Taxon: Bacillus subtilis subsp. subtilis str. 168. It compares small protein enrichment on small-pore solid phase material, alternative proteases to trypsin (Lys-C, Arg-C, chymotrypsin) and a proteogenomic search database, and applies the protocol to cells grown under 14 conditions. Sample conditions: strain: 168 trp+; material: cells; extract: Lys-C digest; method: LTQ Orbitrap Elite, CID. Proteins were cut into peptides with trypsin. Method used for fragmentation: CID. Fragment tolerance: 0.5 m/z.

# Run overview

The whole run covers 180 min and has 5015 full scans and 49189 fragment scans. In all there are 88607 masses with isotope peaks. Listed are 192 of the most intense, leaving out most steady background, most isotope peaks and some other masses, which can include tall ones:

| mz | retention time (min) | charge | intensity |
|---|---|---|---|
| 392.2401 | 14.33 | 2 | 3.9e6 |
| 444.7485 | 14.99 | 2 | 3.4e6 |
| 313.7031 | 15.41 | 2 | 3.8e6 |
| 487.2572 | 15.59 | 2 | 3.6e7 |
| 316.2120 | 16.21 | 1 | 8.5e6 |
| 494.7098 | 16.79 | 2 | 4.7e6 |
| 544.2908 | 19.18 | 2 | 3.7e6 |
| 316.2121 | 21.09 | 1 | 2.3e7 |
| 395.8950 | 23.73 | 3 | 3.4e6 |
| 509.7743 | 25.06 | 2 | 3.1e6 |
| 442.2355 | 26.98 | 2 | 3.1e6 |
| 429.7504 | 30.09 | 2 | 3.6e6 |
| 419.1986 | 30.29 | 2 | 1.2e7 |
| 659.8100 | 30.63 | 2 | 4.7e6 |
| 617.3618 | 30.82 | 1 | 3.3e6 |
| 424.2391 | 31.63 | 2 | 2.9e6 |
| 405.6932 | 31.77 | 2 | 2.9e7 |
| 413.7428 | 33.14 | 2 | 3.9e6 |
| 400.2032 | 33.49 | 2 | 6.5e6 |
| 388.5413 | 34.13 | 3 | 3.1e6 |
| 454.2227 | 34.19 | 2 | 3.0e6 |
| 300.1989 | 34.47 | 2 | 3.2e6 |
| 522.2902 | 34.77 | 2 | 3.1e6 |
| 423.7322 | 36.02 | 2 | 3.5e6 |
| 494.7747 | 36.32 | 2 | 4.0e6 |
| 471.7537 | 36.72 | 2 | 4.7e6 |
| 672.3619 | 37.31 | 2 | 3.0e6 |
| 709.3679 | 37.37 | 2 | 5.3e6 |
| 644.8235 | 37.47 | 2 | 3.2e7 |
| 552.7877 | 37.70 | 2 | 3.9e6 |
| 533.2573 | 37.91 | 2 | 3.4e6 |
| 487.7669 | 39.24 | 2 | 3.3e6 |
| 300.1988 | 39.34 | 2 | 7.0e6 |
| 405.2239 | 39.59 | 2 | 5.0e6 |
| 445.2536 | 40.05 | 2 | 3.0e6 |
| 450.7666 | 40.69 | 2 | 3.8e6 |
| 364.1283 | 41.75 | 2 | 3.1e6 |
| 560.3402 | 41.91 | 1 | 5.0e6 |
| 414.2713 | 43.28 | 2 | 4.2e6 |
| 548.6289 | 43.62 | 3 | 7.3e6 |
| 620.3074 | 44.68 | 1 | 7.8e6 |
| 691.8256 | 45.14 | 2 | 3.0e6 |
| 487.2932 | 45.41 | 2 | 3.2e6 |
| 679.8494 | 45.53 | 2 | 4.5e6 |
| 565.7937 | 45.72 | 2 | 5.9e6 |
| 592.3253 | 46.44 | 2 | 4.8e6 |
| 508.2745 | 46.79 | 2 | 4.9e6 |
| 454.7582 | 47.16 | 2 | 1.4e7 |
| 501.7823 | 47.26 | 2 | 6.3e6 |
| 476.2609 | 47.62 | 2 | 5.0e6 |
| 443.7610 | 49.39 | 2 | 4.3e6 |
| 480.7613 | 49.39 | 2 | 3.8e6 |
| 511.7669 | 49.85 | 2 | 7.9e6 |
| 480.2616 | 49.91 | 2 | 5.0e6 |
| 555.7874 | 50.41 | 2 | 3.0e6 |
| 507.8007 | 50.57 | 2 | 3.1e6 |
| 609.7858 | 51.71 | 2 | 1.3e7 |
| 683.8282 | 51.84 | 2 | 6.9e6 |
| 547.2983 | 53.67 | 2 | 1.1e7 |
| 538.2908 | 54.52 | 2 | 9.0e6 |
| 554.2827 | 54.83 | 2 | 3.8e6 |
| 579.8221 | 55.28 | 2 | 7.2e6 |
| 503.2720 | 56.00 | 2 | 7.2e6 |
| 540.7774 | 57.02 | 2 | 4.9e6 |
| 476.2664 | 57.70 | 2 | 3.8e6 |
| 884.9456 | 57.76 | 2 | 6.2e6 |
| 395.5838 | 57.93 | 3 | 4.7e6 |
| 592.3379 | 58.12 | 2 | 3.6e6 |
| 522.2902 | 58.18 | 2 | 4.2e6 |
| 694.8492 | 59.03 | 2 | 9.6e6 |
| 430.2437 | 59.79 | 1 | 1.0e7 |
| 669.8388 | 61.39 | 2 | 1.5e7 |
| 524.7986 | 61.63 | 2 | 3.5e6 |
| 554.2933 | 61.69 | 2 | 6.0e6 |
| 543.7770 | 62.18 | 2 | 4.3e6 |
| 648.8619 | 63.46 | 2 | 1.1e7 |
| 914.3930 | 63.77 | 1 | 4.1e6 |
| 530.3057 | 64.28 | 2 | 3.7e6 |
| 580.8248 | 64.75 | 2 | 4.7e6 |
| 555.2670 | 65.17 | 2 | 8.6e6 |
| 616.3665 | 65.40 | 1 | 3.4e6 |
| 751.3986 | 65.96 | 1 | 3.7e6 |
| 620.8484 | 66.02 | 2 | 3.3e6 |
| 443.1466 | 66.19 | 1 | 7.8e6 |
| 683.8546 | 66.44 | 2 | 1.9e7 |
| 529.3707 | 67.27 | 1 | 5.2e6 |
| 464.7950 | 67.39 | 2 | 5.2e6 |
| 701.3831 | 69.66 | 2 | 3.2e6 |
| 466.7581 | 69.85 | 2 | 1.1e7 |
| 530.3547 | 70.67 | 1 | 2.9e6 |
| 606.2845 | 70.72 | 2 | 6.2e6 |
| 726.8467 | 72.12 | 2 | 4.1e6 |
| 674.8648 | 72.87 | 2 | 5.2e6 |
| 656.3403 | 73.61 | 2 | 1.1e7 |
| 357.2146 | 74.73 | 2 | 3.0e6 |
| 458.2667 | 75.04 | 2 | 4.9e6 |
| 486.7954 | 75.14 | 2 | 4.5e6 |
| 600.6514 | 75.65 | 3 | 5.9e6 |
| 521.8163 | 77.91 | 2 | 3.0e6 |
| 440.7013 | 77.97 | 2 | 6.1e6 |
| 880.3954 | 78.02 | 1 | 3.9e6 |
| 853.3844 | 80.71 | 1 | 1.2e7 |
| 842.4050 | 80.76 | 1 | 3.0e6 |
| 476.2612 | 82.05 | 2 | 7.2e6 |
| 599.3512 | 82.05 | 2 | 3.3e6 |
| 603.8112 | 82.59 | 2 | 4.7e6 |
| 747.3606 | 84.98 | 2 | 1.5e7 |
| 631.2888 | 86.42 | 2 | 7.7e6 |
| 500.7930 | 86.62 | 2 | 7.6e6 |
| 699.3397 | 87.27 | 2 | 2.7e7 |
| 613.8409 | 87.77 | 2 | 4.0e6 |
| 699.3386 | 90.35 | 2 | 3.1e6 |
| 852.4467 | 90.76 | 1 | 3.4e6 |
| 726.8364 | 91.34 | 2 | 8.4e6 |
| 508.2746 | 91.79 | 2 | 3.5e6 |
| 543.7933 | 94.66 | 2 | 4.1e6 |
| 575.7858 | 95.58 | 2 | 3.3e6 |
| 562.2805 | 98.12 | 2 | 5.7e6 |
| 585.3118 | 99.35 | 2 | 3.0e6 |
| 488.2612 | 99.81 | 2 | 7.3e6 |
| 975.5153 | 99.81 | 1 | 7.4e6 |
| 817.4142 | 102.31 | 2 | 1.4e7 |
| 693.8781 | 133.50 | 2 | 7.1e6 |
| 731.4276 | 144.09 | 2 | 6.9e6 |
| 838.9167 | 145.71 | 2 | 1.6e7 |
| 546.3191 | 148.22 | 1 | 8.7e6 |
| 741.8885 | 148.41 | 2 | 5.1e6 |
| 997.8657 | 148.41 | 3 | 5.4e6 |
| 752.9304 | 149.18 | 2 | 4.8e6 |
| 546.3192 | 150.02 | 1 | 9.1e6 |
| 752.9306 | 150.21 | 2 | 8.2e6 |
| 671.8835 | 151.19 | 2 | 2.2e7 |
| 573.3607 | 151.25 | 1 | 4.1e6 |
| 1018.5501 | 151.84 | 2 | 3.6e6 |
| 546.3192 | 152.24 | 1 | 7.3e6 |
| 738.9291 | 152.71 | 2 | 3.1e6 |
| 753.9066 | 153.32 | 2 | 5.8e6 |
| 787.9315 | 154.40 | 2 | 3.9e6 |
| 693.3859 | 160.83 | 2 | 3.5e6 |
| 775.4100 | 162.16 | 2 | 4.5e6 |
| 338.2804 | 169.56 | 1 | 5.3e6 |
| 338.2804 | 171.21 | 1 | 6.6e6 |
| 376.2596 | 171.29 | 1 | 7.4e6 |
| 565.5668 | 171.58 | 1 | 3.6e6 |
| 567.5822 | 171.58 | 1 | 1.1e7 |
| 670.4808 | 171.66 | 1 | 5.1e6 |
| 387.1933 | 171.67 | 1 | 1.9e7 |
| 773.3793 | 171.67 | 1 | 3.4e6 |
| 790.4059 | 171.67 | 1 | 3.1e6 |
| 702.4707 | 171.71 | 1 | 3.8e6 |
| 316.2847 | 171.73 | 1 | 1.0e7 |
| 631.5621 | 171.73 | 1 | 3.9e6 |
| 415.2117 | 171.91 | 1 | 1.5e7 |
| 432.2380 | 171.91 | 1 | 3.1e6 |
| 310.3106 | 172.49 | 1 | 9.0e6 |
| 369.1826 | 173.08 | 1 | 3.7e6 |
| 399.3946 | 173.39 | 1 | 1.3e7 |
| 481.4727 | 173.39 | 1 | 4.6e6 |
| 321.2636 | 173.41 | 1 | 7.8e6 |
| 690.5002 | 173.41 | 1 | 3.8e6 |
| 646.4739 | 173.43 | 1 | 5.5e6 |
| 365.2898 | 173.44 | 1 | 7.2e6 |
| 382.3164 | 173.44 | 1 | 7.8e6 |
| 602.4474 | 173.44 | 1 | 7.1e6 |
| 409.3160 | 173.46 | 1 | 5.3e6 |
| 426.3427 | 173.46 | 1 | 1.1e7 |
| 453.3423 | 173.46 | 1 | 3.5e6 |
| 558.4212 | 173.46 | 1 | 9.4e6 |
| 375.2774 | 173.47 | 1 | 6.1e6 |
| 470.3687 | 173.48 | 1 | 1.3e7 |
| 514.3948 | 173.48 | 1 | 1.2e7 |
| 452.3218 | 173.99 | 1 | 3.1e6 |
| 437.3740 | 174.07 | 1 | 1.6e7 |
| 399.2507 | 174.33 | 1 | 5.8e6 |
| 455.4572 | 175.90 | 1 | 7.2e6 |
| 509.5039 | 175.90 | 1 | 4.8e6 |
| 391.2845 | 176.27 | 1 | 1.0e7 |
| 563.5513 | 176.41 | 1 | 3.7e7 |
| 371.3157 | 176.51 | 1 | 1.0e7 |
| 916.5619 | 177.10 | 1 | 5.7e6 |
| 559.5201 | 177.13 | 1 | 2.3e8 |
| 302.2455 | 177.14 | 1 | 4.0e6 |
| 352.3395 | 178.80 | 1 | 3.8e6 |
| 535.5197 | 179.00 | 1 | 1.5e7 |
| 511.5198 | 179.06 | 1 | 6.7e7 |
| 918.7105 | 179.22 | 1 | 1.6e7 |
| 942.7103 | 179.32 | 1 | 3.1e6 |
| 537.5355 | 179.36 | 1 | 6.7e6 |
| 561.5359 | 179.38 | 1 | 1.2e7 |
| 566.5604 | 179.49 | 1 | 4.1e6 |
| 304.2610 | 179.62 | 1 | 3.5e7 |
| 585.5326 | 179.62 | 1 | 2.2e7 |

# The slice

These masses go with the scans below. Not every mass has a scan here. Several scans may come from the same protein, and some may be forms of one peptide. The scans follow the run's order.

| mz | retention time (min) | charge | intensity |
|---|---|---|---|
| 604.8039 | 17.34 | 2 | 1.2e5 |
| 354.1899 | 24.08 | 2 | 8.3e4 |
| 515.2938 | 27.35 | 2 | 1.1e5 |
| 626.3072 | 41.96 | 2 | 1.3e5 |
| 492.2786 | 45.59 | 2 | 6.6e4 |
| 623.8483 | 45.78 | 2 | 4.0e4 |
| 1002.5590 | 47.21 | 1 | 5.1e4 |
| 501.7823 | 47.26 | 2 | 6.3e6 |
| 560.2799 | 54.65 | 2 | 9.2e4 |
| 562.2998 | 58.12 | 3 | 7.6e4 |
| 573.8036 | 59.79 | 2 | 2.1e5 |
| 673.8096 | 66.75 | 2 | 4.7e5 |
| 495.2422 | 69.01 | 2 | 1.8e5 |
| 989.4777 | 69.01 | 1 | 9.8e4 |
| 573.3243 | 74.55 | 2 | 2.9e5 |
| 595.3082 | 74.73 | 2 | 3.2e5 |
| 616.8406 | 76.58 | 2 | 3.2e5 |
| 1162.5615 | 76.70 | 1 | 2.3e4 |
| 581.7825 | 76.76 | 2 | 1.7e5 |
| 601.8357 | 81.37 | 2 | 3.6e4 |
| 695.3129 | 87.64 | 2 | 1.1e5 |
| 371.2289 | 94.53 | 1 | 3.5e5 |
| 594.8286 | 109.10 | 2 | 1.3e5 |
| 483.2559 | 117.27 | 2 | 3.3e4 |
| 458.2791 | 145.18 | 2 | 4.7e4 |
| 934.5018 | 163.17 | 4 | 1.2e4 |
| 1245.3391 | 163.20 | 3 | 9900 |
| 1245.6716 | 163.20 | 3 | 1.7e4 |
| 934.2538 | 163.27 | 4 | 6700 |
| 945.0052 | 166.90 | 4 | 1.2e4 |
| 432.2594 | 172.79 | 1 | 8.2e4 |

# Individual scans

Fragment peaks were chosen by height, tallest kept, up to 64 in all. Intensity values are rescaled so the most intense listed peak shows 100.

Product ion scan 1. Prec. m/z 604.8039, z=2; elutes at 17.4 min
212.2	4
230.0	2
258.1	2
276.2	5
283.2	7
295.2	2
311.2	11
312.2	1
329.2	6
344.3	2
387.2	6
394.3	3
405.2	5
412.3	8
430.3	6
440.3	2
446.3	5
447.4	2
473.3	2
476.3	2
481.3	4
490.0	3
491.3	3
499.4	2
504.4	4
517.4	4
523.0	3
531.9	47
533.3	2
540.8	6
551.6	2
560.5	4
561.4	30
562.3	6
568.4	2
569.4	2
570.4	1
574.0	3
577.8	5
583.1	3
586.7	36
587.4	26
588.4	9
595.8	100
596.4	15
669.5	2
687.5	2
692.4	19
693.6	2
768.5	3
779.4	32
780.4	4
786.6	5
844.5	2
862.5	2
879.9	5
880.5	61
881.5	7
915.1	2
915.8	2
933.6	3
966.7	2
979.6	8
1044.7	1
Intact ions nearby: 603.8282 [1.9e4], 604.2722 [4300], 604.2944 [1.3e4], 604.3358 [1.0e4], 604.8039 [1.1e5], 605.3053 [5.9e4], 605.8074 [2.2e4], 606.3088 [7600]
Assignments:
276.2  y2+ +EK
405.2  y3+ +E
504.4  y4+ +V
692.4  y6+ +ST
779.4  y7+ +S
880.5  y8+ +T
979.6  y9+ +V
230.0  b3+ +AGT
329.2  b4+ +V
430.3  b5+ +T
517.4  b6+ +S
933.6  b10+
258.1  y2-H2O+
387.2  y3-H2O+
587.4  y5-H2O+
862.5  y8-H2O+
531.9  y10-H2O++
212.2  b3-H2O+
311.2  b4-H2O+
412.3  b5-H2O+
499.4  b6-H2O+
687.5  b8-H2O+
786.6  b9-H2O+
595.8  precursor-H2O++
588.4  y5-H2O+ 13C
780.4  y7+ 13C
881.5  y8+ 13C
Ranked matches:
* AGTVTSSTVEEK, almost certain
Protein: Heme-based aerotactic transducer HemAT (hemAT, O07621)

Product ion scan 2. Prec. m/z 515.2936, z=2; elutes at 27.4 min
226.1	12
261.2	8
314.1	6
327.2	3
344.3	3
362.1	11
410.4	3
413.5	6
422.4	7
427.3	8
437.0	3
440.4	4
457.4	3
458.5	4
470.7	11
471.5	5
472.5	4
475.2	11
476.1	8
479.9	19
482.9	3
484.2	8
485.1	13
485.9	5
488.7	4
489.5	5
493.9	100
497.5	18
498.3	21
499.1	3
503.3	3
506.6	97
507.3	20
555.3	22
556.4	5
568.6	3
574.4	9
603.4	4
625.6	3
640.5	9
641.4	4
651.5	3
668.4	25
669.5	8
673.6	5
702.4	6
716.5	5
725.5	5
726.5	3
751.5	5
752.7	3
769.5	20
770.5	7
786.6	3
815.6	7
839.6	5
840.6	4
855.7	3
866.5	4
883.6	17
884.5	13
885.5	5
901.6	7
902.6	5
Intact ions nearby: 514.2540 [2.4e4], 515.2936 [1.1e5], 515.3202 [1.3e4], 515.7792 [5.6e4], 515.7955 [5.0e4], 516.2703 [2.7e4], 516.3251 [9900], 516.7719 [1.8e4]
Assignments:
261.2  y2+ +NK
362.1  y3+ +T
475.2  y4+ +L
603.4  y5+ +Q
716.5  y6+ +I
314.1  b2+ +(carb)-NR
427.3  b3+ +I
555.3  b4+ +Q
668.4  b5+ +L
769.5  b6+ +T
883.6  b7+ +N
344.3  y3-H2O+
457.4  y4-H2O+
651.5  b5-NH3+
751.5  b6-H2O+
866.5  b7-NH3+
640.5  a5+
506.6  precursor-H2O++
556.4  b4+ 13C
669.5  b5+ 13C
770.5  b6+ 13C
Ranked matches:
* (carb)-NRIQLTNK, highly likely
Protein: Heme-based aerotactic transducer HemAT (hemAT, O07621)

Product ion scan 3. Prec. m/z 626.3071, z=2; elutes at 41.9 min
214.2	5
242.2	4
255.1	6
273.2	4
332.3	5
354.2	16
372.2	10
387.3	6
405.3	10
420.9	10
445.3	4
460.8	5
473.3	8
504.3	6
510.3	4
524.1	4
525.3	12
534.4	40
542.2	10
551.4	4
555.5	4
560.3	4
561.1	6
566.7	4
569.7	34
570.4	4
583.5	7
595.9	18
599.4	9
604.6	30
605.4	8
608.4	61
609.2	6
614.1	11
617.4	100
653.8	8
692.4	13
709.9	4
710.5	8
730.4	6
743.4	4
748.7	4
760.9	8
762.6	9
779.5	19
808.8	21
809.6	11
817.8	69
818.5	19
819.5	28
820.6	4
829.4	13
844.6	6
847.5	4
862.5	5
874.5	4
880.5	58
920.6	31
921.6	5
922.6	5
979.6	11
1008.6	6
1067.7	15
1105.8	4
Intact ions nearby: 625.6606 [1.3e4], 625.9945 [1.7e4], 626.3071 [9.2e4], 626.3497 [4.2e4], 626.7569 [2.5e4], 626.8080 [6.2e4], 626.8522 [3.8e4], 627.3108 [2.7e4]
Compared with scan 1, the neutral mass is about 43.01 Da heavier. Recurring here: that scan's y3+, y4+, y6+, y7+, y8+ and y9+. Shifted by that mass: that scan's b3+ to 273.2, b4+ to 372.2, b5+ to 473.3, b6+ to 560.3.
Assignments:
405.3  y3+ +EEK
504.3  y4+ +V
605.4  y5+ +T
692.4  y6+ +S
779.5  y7+ +S
880.5  y8+ +T
979.6  y9+ +V
569.7  y11++ +GT
273.2  b3+ +(carb)-AGT
372.2  b4+ +V
473.3  b5+ +T
560.3  b6+ +S
847.5  b9+ +STV
387.3  y3-H2O+
862.5  y8-H2O+
255.1  b3-H2O+
354.2  b4-H2O+
542.2  b6-H2O+
730.4  b8-H2O+
829.4  b9-H2O+
445.3  a5+
819.5  a9+
617.4  precursor-H2O++
Ranked matches:
* (carb)-AGTVTSSTVEEK, more likely than not
Protein: Heme-based aerotactic transducer HemAT (hemAT, O07621), if the peptide is right

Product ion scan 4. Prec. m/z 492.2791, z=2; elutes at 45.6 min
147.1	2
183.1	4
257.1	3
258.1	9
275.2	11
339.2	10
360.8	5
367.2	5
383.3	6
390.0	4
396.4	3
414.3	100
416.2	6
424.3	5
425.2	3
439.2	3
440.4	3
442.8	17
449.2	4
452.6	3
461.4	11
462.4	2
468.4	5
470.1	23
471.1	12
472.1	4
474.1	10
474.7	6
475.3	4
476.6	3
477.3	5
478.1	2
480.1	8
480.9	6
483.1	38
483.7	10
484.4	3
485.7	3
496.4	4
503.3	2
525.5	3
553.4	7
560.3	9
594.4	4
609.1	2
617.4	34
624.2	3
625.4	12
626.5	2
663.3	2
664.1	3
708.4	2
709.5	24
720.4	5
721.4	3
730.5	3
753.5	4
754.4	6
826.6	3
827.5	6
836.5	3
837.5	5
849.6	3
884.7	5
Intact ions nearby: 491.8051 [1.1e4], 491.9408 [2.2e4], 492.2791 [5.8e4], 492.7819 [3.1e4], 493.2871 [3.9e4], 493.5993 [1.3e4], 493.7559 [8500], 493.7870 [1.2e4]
Assignments:
147.1  y1+ +K
275.2  y2+ +Q
503.3  y4+ +ID
560.3  y5+ +G
617.4  y6+ +G
730.5  y7+ +I
827.5  y8+ +P
414.3  y8++
442.8  y9++ +G
367.2  b4+
424.3  b5+ +G
594.4  b7+ +GI
709.5  b8+ +D
837.5  b9+ +Q
258.1  y2-NH3+
339.2  a4+
483.1  precursor-H2O++
Ranked matches:
* VGPIGGIDQK, almost certain
Protein: Uncharacterized protein YlbL (ylbL, O34470)

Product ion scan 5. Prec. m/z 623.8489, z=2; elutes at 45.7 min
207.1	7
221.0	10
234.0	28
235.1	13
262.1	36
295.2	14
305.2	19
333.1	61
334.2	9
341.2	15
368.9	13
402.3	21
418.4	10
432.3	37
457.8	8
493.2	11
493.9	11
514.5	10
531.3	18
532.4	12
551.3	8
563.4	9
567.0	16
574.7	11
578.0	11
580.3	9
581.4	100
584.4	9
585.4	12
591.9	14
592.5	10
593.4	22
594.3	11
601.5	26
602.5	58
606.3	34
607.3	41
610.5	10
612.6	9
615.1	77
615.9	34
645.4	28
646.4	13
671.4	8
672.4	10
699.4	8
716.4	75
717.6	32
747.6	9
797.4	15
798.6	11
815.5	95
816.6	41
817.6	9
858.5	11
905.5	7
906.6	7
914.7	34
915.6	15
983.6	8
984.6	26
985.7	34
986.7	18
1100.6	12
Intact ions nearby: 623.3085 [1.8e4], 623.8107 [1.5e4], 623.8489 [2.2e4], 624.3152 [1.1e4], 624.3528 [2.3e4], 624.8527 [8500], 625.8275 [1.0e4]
Assignments:
402.3  y3+ +VRK
645.4  y5+ +NE
716.4  y6+ +A
815.5  y7+ +V
914.7  y8+ +V
457.8  y8++
985.7  y9+ +A
567.0  y10++ +F
262.1  b2+ +(cam)-GF
333.1  b3+ +A
432.3  b4+ +V
1100.6  b10+
584.4  b6-H2O+
305.2  a3+
531.3  y4+ or b5+
699.4  b7-NH3+ or y6-NH3+
615.1  precursor-H2O++
646.4  y5+ 13C
717.6  y6+ 13C
816.6  y7+ 13C
915.6  y8+ 13C
986.7  y9+ 13C
Ranked matches:
* (cam)-GFAVVANEVRK, highly likely
Protein: Heme-based aerotactic transducer HemAT (hemAT, O07621)

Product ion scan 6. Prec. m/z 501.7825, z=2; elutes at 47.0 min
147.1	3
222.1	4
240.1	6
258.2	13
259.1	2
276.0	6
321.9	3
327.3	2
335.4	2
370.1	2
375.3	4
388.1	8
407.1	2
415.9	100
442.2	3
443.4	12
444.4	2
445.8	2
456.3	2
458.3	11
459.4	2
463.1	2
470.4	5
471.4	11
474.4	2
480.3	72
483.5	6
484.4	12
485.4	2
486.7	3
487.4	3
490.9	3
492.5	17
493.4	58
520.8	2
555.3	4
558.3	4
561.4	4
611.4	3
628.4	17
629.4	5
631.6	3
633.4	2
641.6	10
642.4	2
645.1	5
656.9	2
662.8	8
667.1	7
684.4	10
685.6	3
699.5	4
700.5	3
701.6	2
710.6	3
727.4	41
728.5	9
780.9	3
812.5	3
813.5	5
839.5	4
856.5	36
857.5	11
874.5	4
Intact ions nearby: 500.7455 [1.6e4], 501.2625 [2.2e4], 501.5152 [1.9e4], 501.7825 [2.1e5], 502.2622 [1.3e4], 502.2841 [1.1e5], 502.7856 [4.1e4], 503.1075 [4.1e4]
Assignments:
147.1  y1+ +K
276.0  y2+ +E
375.3  y3+ +V
474.4  y4+ +V
561.4  y5+ +S
415.9  y7++ +LR
442.2  b3+ +(carb)-ELR
628.4  b5+ +SV
727.4  b6+ +V
856.5  b7+ +E
456.3  y4-H2O+
812.5  y7-H2O+
813.5  y7-NH3+
611.4  b5-NH3+
839.5  b7-NH3+
258.2  a2+ or y2-H2O+
492.5  precursor-H2O++
629.4  b5+ 13C
728.5  b6+ 13C
857.5  b7+ 13C
Ranked matches:
* (carb)-ELRSVVEK, highly likely
Protein: Large ribosomal subunit protein bL17 (rplQ, P20277)

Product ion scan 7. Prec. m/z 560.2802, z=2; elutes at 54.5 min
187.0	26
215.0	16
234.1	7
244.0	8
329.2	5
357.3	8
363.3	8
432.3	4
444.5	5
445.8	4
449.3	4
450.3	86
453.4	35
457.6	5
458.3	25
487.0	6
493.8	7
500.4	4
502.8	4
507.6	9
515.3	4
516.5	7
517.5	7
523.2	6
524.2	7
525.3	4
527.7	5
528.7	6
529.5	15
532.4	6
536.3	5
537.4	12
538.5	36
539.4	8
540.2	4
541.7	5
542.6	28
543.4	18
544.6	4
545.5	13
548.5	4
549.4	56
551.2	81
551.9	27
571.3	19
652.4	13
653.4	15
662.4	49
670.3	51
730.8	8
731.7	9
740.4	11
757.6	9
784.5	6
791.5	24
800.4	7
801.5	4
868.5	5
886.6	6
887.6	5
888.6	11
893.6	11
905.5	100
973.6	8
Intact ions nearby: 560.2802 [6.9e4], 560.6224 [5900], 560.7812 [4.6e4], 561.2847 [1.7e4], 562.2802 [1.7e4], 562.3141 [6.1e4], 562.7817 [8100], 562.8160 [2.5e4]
Assignments:
234.1  y2+ +SK
363.3  y3+ +E
450.3  y4+ +S
549.4  y5+ +V
662.4  y6+ +L
791.5  y7+ +E
905.5  y8+ +N
453.4  y8++
502.8  y9++ +V
329.2  b3+ +DVN
458.3  b4+ +E
571.3  b5+ +L
670.3  b6+ +V
757.6  b7+ +S
886.6  b8+ +E
973.6  b9+ +S
432.3  y4-H2O+
652.4  b6-H2O+
653.4  b6-NH3+
740.4  b7-NH3+
868.5  b8-H2O+
187.0  a2+
551.2  precursor-H2O++
Ranked matches:
* DVNELVSESK, almost certain
Protein: Heme-based aerotactic transducer HemAT (hemAT, O07621)

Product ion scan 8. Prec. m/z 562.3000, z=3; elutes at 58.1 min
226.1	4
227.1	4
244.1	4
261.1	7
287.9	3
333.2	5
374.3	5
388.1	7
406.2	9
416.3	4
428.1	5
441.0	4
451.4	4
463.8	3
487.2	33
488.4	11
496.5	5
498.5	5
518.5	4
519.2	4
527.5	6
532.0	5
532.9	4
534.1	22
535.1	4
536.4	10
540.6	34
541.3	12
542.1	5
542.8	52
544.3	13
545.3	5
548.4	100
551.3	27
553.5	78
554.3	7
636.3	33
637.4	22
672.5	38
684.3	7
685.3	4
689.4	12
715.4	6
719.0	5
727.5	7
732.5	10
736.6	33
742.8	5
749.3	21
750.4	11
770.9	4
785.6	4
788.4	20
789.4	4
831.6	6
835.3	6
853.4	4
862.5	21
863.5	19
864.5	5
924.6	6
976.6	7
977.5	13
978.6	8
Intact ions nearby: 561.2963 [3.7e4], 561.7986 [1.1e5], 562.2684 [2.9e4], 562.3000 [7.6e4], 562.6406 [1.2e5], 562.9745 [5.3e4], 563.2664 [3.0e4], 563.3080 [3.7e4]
Assignments: -
Ranked matches: no peptide assigned

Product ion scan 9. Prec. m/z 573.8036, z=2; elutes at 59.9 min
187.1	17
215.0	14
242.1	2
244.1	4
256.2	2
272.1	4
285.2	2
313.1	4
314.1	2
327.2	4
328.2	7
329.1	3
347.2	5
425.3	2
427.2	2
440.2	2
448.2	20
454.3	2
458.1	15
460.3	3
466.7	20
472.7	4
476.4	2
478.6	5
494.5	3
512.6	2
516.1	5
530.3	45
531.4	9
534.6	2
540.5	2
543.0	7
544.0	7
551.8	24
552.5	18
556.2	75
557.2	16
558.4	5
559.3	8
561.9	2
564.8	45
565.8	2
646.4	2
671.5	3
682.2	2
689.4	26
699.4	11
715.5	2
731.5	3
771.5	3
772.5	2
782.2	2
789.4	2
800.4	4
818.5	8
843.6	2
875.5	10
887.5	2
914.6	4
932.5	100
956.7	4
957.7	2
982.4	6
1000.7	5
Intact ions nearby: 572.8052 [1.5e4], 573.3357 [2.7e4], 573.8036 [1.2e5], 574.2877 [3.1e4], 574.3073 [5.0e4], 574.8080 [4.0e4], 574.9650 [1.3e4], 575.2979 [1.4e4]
Assignments:
347.2  y3+ +SIK
448.2  y4+ +T
689.4  y6+ +LQ
818.5  y7+ +E
875.5  y8+ +G
932.5  y9+ +G
466.7  y9++
215.0  b2+ +DV
272.1  b3+ +G
458.1  b5+ +GE
699.4  b7+ +LQ
800.4  b8+ +T
887.5  b9+ +S
242.1  y2-H2O+
559.3  y5-NH3+
914.6  y9-H2O+
440.2  b5-H2O+
982.4  b10-H2O+
187.1  a2+
244.1  a3+
564.8  precursor-H2O++
Ranked matches:
* DVGGELQTSIK, almost certain
Protein: Uncharacterized membrane protein YhaH (yhaH, O07516)

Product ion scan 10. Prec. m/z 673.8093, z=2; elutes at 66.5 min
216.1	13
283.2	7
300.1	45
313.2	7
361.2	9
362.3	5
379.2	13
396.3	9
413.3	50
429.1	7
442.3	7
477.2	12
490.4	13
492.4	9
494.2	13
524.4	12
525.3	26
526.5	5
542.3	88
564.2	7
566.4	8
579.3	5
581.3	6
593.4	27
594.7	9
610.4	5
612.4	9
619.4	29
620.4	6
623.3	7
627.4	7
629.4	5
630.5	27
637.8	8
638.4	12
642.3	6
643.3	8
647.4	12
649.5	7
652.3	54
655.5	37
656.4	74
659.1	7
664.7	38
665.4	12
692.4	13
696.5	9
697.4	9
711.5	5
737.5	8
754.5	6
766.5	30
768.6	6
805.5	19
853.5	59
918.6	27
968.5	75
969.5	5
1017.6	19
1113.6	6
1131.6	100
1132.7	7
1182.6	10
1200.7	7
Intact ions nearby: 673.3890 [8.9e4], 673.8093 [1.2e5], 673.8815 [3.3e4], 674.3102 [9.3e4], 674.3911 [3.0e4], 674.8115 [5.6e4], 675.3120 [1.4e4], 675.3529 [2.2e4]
Assignments:
490.4  y4+
619.4  y5+ +E
766.5  y6+ +F
853.5  y7+ +S
968.5  y8+ +D
1131.6  y9+ +Y
566.4  y9++
623.3  y10++ +N
216.1  b2+ +TN
379.2  b3+ +Y
494.2  b4+ +D
581.3  b5+ +S
1113.6  y9-H2O+
477.2  b4-NH3+
564.2  b5-NH3+
1182.6  b10-H2O+
361.2  b3-H2O+ or y3+
664.7  precursor-H2O++
620.4  y5+ 13C
1132.7  y9+ 13C
Ranked matches:
* TNYDSFEETIK, almost certain
Protein: Uncharacterized membrane protein YhaH (yhaH, O07516)

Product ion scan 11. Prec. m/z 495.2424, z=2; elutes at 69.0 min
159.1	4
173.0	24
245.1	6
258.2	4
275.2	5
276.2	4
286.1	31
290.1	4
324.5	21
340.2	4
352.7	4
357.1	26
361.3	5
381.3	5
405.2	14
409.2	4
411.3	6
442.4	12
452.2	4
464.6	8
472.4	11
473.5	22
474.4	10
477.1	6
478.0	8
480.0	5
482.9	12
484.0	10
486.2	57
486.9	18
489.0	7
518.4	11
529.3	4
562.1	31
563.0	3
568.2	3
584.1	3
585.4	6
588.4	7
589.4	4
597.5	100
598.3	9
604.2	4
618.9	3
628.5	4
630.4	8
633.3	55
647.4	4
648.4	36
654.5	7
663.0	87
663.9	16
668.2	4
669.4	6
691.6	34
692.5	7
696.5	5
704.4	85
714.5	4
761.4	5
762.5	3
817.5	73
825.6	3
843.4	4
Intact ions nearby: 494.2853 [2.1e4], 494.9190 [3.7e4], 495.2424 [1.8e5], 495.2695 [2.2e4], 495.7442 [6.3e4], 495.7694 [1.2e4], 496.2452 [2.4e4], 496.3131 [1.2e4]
Assignments:
276.2  y2+ +EK
405.2  y3+ +E
518.4  y4+ +I
633.3  y5+ +D
704.4  y6+ +A
352.7  y6++
817.5  y7+ +I
409.2  y7++
173.0  b1+ +(carb)-E
286.1  b2+ +I
357.1  b3+ +A
585.4  b5+ +DI
843.4  b7+ +EE
486.2  precursor-H2O++
Ranked matches:
* (carb)-EIADIEEK, highly likely
Protein: Uncharacterized membrane protein YhaH (yhaH, O07516)

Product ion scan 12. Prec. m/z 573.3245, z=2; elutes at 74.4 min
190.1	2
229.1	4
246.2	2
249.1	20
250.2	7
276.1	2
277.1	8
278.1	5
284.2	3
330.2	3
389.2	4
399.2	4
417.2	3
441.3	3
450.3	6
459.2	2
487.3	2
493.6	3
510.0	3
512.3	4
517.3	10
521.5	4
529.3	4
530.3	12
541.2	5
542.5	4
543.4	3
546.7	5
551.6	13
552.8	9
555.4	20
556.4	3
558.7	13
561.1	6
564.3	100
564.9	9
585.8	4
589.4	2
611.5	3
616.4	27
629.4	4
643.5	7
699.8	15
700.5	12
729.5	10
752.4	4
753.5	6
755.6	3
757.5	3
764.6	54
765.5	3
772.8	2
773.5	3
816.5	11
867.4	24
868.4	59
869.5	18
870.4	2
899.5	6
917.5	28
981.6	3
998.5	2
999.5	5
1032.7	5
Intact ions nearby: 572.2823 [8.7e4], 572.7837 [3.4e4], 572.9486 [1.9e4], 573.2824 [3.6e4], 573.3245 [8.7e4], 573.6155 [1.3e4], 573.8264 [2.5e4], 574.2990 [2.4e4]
Assignments:
276.1  y2+ +EK
517.3  y4+ +QI
616.4  y5+ +V
729.5  y6+ +L
816.5  y7+ +S
917.5  y8+ +T
459.2  y8++
1032.7  y9+ +D
229.1  b2+ +ID
330.2  b3+ +T
417.2  b4+ +S
530.3  b5+ +L
629.4  b6+ +V
757.5  b7+ +Q
999.5  b9+ +IE
899.5  y8-H2O+
399.2  b4-H2O+
512.3  b5-H2O+
981.6  b9-H2O+
564.3  precursor-H2O++
Ranked matches:
* IDTSLVQIEK, almost certain
Protein: Heme-based aerotactic transducer HemAT (hemAT, O07621)

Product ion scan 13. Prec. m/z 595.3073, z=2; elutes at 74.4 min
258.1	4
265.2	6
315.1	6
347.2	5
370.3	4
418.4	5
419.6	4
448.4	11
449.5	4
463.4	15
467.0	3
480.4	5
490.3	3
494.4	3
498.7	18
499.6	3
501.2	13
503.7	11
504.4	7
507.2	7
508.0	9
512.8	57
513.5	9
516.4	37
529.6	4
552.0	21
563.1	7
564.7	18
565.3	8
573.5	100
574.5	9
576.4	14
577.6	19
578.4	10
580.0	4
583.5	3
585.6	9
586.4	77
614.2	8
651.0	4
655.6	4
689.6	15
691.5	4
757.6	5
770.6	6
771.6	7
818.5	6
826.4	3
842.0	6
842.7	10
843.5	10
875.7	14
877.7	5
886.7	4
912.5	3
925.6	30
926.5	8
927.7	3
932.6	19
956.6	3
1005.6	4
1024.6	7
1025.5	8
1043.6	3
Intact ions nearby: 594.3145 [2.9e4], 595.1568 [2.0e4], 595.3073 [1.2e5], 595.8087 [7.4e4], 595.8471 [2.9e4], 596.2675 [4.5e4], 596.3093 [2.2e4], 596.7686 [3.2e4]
Relative to scan 9, this peptide measures about 43.01 Da heavier. The peaks in common include that scan's y3+, y4+, y6+, y7+, y8+, y9+ and y9++. Moved by the same mass: scan 9's b2+ to 258.1, b3+ to 315.1, b5+ to 501.2.
Assignments:
347.2  y3+ +SIK
448.4  y4+ +T
576.4  y5+ +Q
689.6  y6+ +L
818.5  y7+ +E
875.7  y8+ +G
932.6  y9+ +G
467.0  y9++
516.4  y10++ +V
258.1  b2+ +(carb)-DV
315.1  b3+ +G
501.2  b5+ +GE
614.2  b6+ +L
1043.6  b10+
826.4  b8-NH3+
912.5  b9-H2O+
1025.5  b10-H2O+
586.4  precursor-H2O++
449.5  y4+ 13C
Ranked matches:
* (carb)-DVGGELQTSIK, highly likely
Protein: Uncharacterized membrane protein YhaH (yhaH, O07516)

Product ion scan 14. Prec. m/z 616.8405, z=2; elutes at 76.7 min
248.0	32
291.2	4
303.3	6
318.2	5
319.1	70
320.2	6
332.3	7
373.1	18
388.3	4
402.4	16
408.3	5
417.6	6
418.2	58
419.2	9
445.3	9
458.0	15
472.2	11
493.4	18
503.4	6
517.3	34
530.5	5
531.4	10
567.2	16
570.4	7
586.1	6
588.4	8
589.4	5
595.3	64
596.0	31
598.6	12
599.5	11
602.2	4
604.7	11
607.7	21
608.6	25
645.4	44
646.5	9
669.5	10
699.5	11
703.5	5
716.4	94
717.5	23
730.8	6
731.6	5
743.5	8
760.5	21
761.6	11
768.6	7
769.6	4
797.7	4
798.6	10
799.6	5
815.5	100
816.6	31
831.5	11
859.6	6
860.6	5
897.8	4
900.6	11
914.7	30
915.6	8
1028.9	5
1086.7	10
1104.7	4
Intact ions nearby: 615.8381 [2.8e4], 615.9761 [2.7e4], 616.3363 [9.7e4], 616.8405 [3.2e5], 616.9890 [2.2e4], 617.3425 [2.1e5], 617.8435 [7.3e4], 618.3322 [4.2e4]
Against scan 5, this peptide measures about 14.02 Da lighter. The peaks in common include that scan's y3+, y5+, y6+, y7+, y8+, y8++ and y10++. Shifted by that mass: scan 5's b2+ to 248.0, b3+ to 319.1, b4+ to 418.2, b10+ to 1086.7.
Assignments:
303.3  y2+ +RK
402.4  y3+ +V
531.4  y4+ +E
645.4  y5+ +N
716.4  y6+ +A
815.5  y7+ +V
408.3  y7++
914.7  y8+ +V
458.0  y8++
493.4  y9++ +A
567.2  y10++ +F
248.0  b2+ +(carb)-GF
319.1  b3+ +A
418.2  b4+ +V
517.3  b5+ +V
588.4  b6+ +A
831.5  b8+ +NE
1086.7  b10+ +VR
699.5  y6-NH3+
798.6  y7-NH3+
570.4  b6-H2O+
291.2  a3+
607.7  precursor-H2O++
419.2  b4+ 13C
646.5  y5+ 13C
717.5  y6+ 13C
799.6  y7-NH3+ 13C
816.6  y7+ 13C
915.6  y8+ 13C
Ranked matches:
* (carb)-GFAVVANEVRK, highly likely
Protein: Heme-based aerotactic transducer HemAT (hemAT, O07621)

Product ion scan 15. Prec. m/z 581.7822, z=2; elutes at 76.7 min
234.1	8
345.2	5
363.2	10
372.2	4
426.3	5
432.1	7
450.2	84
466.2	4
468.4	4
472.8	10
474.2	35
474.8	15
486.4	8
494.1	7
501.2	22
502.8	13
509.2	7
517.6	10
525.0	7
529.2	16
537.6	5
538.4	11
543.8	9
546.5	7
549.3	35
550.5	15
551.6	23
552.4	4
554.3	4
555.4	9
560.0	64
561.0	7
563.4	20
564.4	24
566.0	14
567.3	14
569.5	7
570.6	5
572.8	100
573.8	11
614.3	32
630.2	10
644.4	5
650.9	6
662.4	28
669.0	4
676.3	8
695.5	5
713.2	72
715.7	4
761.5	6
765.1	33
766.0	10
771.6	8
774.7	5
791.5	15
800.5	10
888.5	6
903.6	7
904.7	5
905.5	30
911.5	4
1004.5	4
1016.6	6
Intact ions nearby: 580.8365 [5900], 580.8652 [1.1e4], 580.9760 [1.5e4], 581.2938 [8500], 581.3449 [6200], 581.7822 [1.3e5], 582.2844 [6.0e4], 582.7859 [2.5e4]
Against scan 7, the neutral mass is about 43.00 Da heavier. Shared peaks include that scan's y2+, y3+, y4+, y5+, y6+, y7+, y8+ and y9++. Shifted by that mass: scan 7's b3+ to 372.2, b4+ to 501.2, b5+ to 614.3, b6+ to 713.2, b7+ to 800.5.
Assignments:
234.1  y2+ +SK
363.2  y3+ +E
450.2  y4+ +S
549.3  y5+ +V
662.4  y6+ +L
791.5  y7+ +E
905.5  y8+ +N
1004.5  y9+ +V
502.8  y9++
372.2  b3+ +(carb)-DVN
501.2  b4+ +E
614.3  b5+ +L
713.2  b6+ +V
800.5  b7+ +S
1016.6  b9+ +ES
345.2  y3-H2O+
644.4  y6-H2O+
888.5  y8-NH3+
695.5  b6-H2O+
911.5  b8-H2O+
572.8  precursor-H2O++
550.5  y5+ 13C
Ranked matches:
* (carb)-DVNELVSESK, highly likely
Protein: Heme-based aerotactic transducer HemAT (hemAT, O07621)

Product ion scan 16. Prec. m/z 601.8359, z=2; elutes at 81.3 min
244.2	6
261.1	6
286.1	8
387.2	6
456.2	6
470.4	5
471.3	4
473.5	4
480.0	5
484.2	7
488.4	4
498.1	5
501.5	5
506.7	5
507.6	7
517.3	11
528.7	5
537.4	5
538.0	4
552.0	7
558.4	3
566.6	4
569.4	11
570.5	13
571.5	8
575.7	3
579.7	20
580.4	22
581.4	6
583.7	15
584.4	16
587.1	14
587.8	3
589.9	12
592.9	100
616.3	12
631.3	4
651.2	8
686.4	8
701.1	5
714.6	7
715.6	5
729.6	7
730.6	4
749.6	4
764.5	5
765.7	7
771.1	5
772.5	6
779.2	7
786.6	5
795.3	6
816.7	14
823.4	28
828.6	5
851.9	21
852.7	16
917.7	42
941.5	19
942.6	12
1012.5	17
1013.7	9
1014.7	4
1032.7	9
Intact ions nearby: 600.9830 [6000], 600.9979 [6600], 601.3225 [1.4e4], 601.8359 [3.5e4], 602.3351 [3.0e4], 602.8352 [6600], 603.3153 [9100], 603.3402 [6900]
Compared with scan 12, this peptide measures about 57.02 Da heavier. Recurring here: that scan's y4+, y5+, y6+, y7+, y8+ and y9+. Shifted by that mass: scan 12's b2+ to 286.1, b3+ to 387.2, b5+ to 587.1, b6+ to 686.4.
Assignments:
517.3  y4+
616.3  y5+ +V
729.6  y6+ +L
816.7  y7+ +S
917.7  y8+ +T
1032.7  y9+ +D
286.1  b2+ +(cam)-ID
387.2  b3+ +T
587.1  b5+ +SL
686.4  b6+ +V
456.2  b4-H2O+
569.4  b5-H2O+
592.9  precursor-H2O++
730.6  y6+ 13C
Ranked matches:
* (cam)-IDTSLVQIEK, highly likely
Protein: Heme-based aerotactic transducer HemAT (hemAT, O07621)

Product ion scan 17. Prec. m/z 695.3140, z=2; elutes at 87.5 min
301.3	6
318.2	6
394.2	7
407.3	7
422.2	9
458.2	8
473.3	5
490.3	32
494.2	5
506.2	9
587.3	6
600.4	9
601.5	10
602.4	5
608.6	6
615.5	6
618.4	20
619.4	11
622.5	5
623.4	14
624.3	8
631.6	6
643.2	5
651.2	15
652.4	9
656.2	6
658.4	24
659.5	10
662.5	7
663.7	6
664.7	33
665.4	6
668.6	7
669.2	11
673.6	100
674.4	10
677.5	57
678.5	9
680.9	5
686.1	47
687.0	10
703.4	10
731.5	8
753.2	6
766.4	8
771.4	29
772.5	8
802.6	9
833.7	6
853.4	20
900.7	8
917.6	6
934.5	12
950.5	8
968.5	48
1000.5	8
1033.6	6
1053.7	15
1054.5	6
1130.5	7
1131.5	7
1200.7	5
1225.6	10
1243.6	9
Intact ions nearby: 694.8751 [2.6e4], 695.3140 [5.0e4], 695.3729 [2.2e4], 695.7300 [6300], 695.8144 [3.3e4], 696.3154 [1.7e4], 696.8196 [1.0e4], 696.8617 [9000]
Relative to scan 10, the neutral mass is about 43.01 Da heavier. Shared peaks include scan 10's y4+, y6+, y7+, y8+, y9+ and y10++. Moved by the same mass: scan 10's b3+ to 422.2.
Assignments:
490.3  y4+
766.4  y6+ +FE
853.4  y7+ +S
968.5  y8+ +D
1131.5  y9+ +Y
623.4  y10++ +N
422.2  b3+ +(carb)-TNY
771.4  b6+ +DSF
1130.5  b9+ +EET
1243.6  b10+ +I
473.3  y4-NH3+
950.5  y8-H2O+
753.2  b6-H2O+
1225.6  b10-H2O+
394.2  a3+
686.1  precursor-H2O++
772.5  b6+ 13C
Ranked matches:
* (carb)-TNYDSFEETIK, highly likely
Protein: Uncharacterized membrane protein YhaH (yhaH, O07516)

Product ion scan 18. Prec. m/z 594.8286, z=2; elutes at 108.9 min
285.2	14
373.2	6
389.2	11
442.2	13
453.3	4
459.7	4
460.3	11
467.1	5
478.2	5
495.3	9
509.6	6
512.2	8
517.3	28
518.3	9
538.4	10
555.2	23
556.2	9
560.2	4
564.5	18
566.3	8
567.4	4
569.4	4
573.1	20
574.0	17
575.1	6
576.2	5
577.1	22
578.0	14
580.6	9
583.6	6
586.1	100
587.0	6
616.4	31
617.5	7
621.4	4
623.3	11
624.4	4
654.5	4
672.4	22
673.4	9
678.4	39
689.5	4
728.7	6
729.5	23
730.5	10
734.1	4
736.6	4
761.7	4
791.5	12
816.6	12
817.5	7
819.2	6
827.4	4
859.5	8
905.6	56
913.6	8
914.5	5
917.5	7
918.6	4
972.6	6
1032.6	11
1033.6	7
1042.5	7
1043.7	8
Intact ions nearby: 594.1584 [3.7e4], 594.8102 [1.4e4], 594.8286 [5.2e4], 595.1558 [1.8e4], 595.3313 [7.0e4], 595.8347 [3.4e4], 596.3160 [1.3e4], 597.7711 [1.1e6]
Compared with scan 16, this peptide measures about 14.01 Da lighter. The peaks in common include scan 16's y4+, y5+, y6+, y7+, y8+ and y9+. Moved by the same mass: scan 16's b3+ to 373.2, b6+ to 672.4.
Assignments:
389.2  y3+ +IEK
517.3  y4+ +Q
616.4  y5+ +V
729.5  y6+ +L
816.6  y7+ +S
917.5  y8+ +T
1032.6  y9+ +D
373.2  b3+ +(carb)-IDT
460.3  b4+ +S
672.4  b6+ +LV
913.6  b8+ +QI
1042.5  b9+ +E
442.2  b4-H2O+
654.5  b6-H2O+
586.1  precursor-H2O++
518.3  y4+ 13C
617.5  y5+ 13C
673.4  b6+ 13C
730.5  y6+ 13C
817.5  y7+ 13C
914.5  b8+ 13C
918.6  y8+ 13C
1033.6  y9+ 13C
Ranked matches:
* (carb)-IDTSLVQIEK, highly likely
Protein: Heme-based aerotactic transducer HemAT (hemAT, O07621)

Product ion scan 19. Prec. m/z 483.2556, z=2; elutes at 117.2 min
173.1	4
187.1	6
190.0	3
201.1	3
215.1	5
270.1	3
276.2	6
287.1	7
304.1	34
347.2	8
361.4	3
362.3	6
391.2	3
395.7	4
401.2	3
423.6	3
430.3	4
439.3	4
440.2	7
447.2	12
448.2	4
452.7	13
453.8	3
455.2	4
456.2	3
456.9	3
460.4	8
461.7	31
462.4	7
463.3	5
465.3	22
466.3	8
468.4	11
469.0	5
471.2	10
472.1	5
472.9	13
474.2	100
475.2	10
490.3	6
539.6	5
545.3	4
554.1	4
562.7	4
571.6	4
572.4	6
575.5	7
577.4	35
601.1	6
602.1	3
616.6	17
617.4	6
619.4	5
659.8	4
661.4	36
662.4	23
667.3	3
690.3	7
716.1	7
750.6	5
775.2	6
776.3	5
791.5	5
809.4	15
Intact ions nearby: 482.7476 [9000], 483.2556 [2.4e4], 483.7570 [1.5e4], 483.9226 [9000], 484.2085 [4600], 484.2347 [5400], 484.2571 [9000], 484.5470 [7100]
Assignments:
347.2  y3+ +ATR
460.4  y4+ +I
662.4  y6+ +SD
809.4  y7+ +F
304.1  b2+ +(carb)-LF
391.2  b3+ +S
619.4  b5+ +DI
690.3  b6+ +A
474.2  precursor-H2O++
Ranked matches:
* (carb)-LFSDIATR, more likely than not
Protein: Large ribosomal subunit protein bL17 (rplQ, P20277), if the peptide is right

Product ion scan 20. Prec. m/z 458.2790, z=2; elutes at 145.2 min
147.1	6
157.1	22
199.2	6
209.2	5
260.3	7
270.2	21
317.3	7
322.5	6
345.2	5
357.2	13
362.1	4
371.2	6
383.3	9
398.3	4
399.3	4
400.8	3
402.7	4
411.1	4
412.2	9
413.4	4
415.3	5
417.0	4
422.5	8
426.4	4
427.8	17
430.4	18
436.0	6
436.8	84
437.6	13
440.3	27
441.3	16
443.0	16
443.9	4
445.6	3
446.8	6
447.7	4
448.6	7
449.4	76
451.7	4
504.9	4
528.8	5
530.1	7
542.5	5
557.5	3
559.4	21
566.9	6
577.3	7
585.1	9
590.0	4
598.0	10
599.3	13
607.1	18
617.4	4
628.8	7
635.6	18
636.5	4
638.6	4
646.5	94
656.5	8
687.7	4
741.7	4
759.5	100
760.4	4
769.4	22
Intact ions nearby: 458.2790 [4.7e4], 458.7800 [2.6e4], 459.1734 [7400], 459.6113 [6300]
Assignments:
147.1  y1+ +K
260.3  y2+ +I
317.3  y3+ +G
430.4  y4+ +L
559.4  y5+ +E
646.5  y6+ +S
759.5  y7+ +L
157.1  b1+ +(carb)-I
270.2  b2+ +L
357.2  b3+ +S
599.3  b5+ +EL
656.5  b6+ +G
769.4  b7+ +I
449.4  precursor-H2O++
760.4  y7+ 13C
Ranked matches:
* (carb)-ILSELGIK, highly likely
Protein: Chorismate synthase (aroC, P31104)

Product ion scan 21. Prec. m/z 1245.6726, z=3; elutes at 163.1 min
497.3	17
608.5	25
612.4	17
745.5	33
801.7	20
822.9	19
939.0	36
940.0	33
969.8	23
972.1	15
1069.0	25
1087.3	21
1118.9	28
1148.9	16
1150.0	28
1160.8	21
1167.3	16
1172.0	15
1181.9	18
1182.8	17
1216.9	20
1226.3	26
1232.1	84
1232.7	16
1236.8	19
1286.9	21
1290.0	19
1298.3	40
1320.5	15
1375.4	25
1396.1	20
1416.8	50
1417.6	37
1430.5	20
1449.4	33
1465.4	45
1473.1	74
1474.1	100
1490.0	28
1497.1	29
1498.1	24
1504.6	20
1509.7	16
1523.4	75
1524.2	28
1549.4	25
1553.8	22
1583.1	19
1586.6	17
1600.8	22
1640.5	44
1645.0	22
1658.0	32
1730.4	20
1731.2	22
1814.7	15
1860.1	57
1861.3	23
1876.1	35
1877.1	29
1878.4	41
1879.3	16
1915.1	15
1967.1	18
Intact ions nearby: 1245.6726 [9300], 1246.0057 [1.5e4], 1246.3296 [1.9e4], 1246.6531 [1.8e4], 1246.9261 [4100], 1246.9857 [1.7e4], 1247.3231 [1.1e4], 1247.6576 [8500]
Assignments:
1181.9  y10+
1876.1  y16+
939.0  y16++
1375.4  y23++
1490.0  b13+
745.5  b13++
1497.1  b26++
1600.8  b14-NH3+
1877.1  y16+ 13C
Ranked matches:
* MVRLGDAELYVLEQLQPLIQENIVNIVDAFYK isolated at M+1, more likely than not
* MVRLGDAELYVLEQLQPLIQEN(deam)IVNIVDAFYK, less likely
The extra dalton could be deamidation or an isotope peak.
Protein: Heme-based aerotactic transducer HemAT (hemAT, O07621), if the peptide is right

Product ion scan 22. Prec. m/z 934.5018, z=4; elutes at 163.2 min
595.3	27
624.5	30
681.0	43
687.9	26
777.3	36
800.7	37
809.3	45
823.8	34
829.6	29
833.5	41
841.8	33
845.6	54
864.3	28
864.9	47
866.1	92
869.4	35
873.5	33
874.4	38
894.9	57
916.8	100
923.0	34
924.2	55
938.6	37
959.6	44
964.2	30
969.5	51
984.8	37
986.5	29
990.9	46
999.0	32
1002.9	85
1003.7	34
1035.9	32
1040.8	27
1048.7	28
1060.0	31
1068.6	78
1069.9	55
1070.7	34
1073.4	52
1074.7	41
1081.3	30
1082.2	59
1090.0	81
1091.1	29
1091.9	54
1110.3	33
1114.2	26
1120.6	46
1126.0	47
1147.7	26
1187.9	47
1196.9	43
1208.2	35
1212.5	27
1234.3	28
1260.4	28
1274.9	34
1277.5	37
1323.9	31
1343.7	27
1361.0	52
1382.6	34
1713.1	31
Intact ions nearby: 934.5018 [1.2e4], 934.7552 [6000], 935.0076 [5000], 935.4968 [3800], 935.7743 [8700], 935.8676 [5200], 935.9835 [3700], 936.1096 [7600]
Assignments:
969.5  y8+
1068.6  y9+ +V
938.6  y16++
1002.9  y17++ +Q
1187.9  y20++ +EQL
624.5  b11++
681.0  b12++ +L
866.1  b15++ +EQL
1091.9  b19++
1277.5  b22++ +QEN
1713.1  b30++
1114.2  y19-H2O++
1343.7  b12-NH3+
Ranked matches:
* MVRLGDAELYVLEQLQPLIQENIVNIVDAFYK isolated at M+1, more likely than not
* MVRLGDAELYVLEQLQ(deam)PLIQENIVNIVDAFYK, less likely
The extra dalton could be deamidation or an isotope peak.
Protein: Heme-based aerotactic transducer HemAT (hemAT, O07621)

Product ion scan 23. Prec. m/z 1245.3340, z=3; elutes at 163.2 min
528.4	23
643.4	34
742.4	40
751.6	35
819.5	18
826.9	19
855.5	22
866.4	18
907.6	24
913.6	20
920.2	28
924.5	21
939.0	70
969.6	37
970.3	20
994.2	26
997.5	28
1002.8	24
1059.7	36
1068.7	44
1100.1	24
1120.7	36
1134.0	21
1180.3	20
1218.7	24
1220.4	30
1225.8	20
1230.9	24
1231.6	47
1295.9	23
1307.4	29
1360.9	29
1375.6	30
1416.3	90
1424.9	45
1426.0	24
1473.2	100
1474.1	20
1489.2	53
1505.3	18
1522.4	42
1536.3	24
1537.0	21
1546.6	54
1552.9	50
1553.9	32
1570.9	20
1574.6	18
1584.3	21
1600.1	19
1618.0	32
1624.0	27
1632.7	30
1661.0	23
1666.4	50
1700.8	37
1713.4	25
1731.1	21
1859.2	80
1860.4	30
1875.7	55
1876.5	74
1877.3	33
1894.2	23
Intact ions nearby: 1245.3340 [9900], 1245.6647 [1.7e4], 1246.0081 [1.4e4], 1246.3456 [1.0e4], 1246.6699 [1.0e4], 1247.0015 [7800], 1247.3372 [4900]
Assignments:
528.4  y4+
643.4  y5+ +D
742.4  y6+ +V
855.5  y7+ +I
969.6  y8+ +N
1068.7  y9+ +V
1295.9  y11+ +NI
1424.9  y12+ +E
1552.9  y13+ +Q
939.0  y16++ +PLI
1002.8  y17++ +Q
1375.6  y23++
1360.9  b12+
1731.1  b15+ +EQL
866.4  b15++
1859.2  b16+ +Q
1220.4  b21++
1546.6  b27++
1713.4  b30++ +DAF
1230.9  b11-NH3+
1600.1  b14-H2O+
1618.0  b14+ or y28++
1426.0  y12+ 13C
1553.9  y13+ 13C
1860.4  b16+ 13C
Ranked matches:
* MVRLGDAELYVLEQLQPLIQENIVNIVDAFYK, almost certain
Protein: Heme-based aerotactic transducer HemAT (hemAT, O07621)

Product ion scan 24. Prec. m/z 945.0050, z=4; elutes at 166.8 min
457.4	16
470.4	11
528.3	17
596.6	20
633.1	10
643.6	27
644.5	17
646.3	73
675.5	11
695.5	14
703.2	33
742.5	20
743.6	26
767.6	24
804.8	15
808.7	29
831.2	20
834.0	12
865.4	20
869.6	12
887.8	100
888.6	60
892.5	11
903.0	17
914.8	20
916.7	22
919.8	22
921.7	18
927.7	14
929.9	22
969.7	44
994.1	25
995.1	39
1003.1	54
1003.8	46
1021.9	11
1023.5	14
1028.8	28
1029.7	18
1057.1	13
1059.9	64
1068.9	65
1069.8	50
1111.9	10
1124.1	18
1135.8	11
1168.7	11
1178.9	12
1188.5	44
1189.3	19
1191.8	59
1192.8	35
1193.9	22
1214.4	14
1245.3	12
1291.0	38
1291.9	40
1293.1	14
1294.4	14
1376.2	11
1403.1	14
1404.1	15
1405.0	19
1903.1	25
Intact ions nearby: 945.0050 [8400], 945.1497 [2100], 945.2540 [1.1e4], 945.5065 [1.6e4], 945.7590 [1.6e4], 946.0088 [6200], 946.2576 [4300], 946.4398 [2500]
Assignments:
457.4  y3+ +FYK
643.6  y5+ +DA
742.5  y6+ +V
969.7  y8+ +NI
1068.9  y9+ +V
1028.8  b9+
1191.8  b10+ +Y
596.6  b10++
646.3  b11++ +V
1404.1  b12+ +L
831.2  b14++ +EQ
887.8  b15++ +L
1405.0  b24++
929.9  y16-H2O++
1178.9  y20-H2O++
1029.7  b9+ 13C
1069.8  y9+ 13C
1192.8  b10+ 13C
Ranked matches:
* (carb)-MVRLGDAELYVLEQLQPLIQENIVNIVDAFYK, less likely
Protein: Heme-based aerotactic transducer HemAT (hemAT, O07621), if the peptide is right

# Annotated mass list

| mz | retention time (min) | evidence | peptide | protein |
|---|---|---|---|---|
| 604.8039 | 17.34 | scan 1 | AGTVTSSTVEEK | hemAT |
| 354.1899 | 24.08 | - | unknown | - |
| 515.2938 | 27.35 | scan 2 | (carb)-NRIQLTNK | hemAT |
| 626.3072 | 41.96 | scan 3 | (carb)-AGTVTSSTVEEK (uncertain) | hemAT, if the peptide is right |
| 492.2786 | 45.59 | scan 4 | VGPIGGIDQK | ylbL |
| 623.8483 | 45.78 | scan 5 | (cam)-GFAVVANEVRK | hemAT |
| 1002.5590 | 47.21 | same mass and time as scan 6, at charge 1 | (carb)-ELRSVVEK | rplQ |
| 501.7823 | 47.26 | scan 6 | (carb)-ELRSVVEK | rplQ |
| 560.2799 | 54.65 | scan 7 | DVNELVSESK | hemAT |
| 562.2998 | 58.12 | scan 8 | unknown | - |
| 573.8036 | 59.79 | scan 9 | DVGGELQTSIK | yhaH |
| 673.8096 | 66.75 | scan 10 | TNYDSFEETIK | yhaH |
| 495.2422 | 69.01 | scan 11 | (carb)-EIADIEEK | yhaH |
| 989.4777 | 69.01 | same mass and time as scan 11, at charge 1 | (carb)-EIADIEEK | yhaH |
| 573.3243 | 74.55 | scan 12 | IDTSLVQIEK | hemAT |
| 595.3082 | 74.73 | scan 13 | (carb)-DVGGELQTSIK | yhaH |
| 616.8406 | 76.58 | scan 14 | (carb)-GFAVVANEVRK | hemAT |
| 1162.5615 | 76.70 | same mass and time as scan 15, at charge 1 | (carb)-DVNELVSESK | hemAT |
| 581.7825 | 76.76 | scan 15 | (carb)-DVNELVSESK | hemAT |
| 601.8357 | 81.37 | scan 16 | (cam)-IDTSLVQIEK | hemAT |
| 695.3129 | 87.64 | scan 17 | (carb)-TNYDSFEETIK | yhaH |
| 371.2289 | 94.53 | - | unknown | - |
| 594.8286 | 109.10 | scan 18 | (carb)-IDTSLVQIEK | hemAT |
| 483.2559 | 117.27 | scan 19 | (carb)-LFSDIATR (uncertain) | rplQ, if the peptide is right |
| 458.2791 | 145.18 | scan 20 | (carb)-ILSELGIK | aroC |
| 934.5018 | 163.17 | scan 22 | MVRLGDAELYVLEQLQPLIQENIVNIVDAFYK isolated at M+1 (uncertain) | hemAT |
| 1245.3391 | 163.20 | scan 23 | MVRLGDAELYVLEQLQPLIQENIVNIVDAFYK | hemAT |
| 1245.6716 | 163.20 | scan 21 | MVRLGDAELYVLEQLQPLIQENIVNIVDAFYK isolated at M+1 (uncertain) | hemAT, if the peptide is right |
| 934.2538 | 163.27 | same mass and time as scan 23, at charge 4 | MVRLGDAELYVLEQLQPLIQENIVNIVDAFYK | hemAT |
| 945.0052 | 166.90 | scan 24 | (carb)-MVRLGDAELYVLEQLQPLIQENIVNIVDAFYK (only a guess) | hemAT, if the peptide is right |
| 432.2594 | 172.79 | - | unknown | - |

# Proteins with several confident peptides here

- Scans 1, 2, 5, 7, 12, 14, 15, 16, 18, 22 and 23: 6 peptides of Heme-based aerotactic transducer HemAT (hemAT, O07621). These scans cover residues 23-30, 40-71, 236-247, 265-274, 320-330 and 362-371 of its 432 residues. Scans 3, 21 and 24 may belong here too.
- Scans 9, 10, 11, 13 and 17: 3 peptides of Uncharacterized membrane protein YhaH (yhaH, O07516). These scans cover residues 39-49, 75-85 and 101-108 of its 118 residues.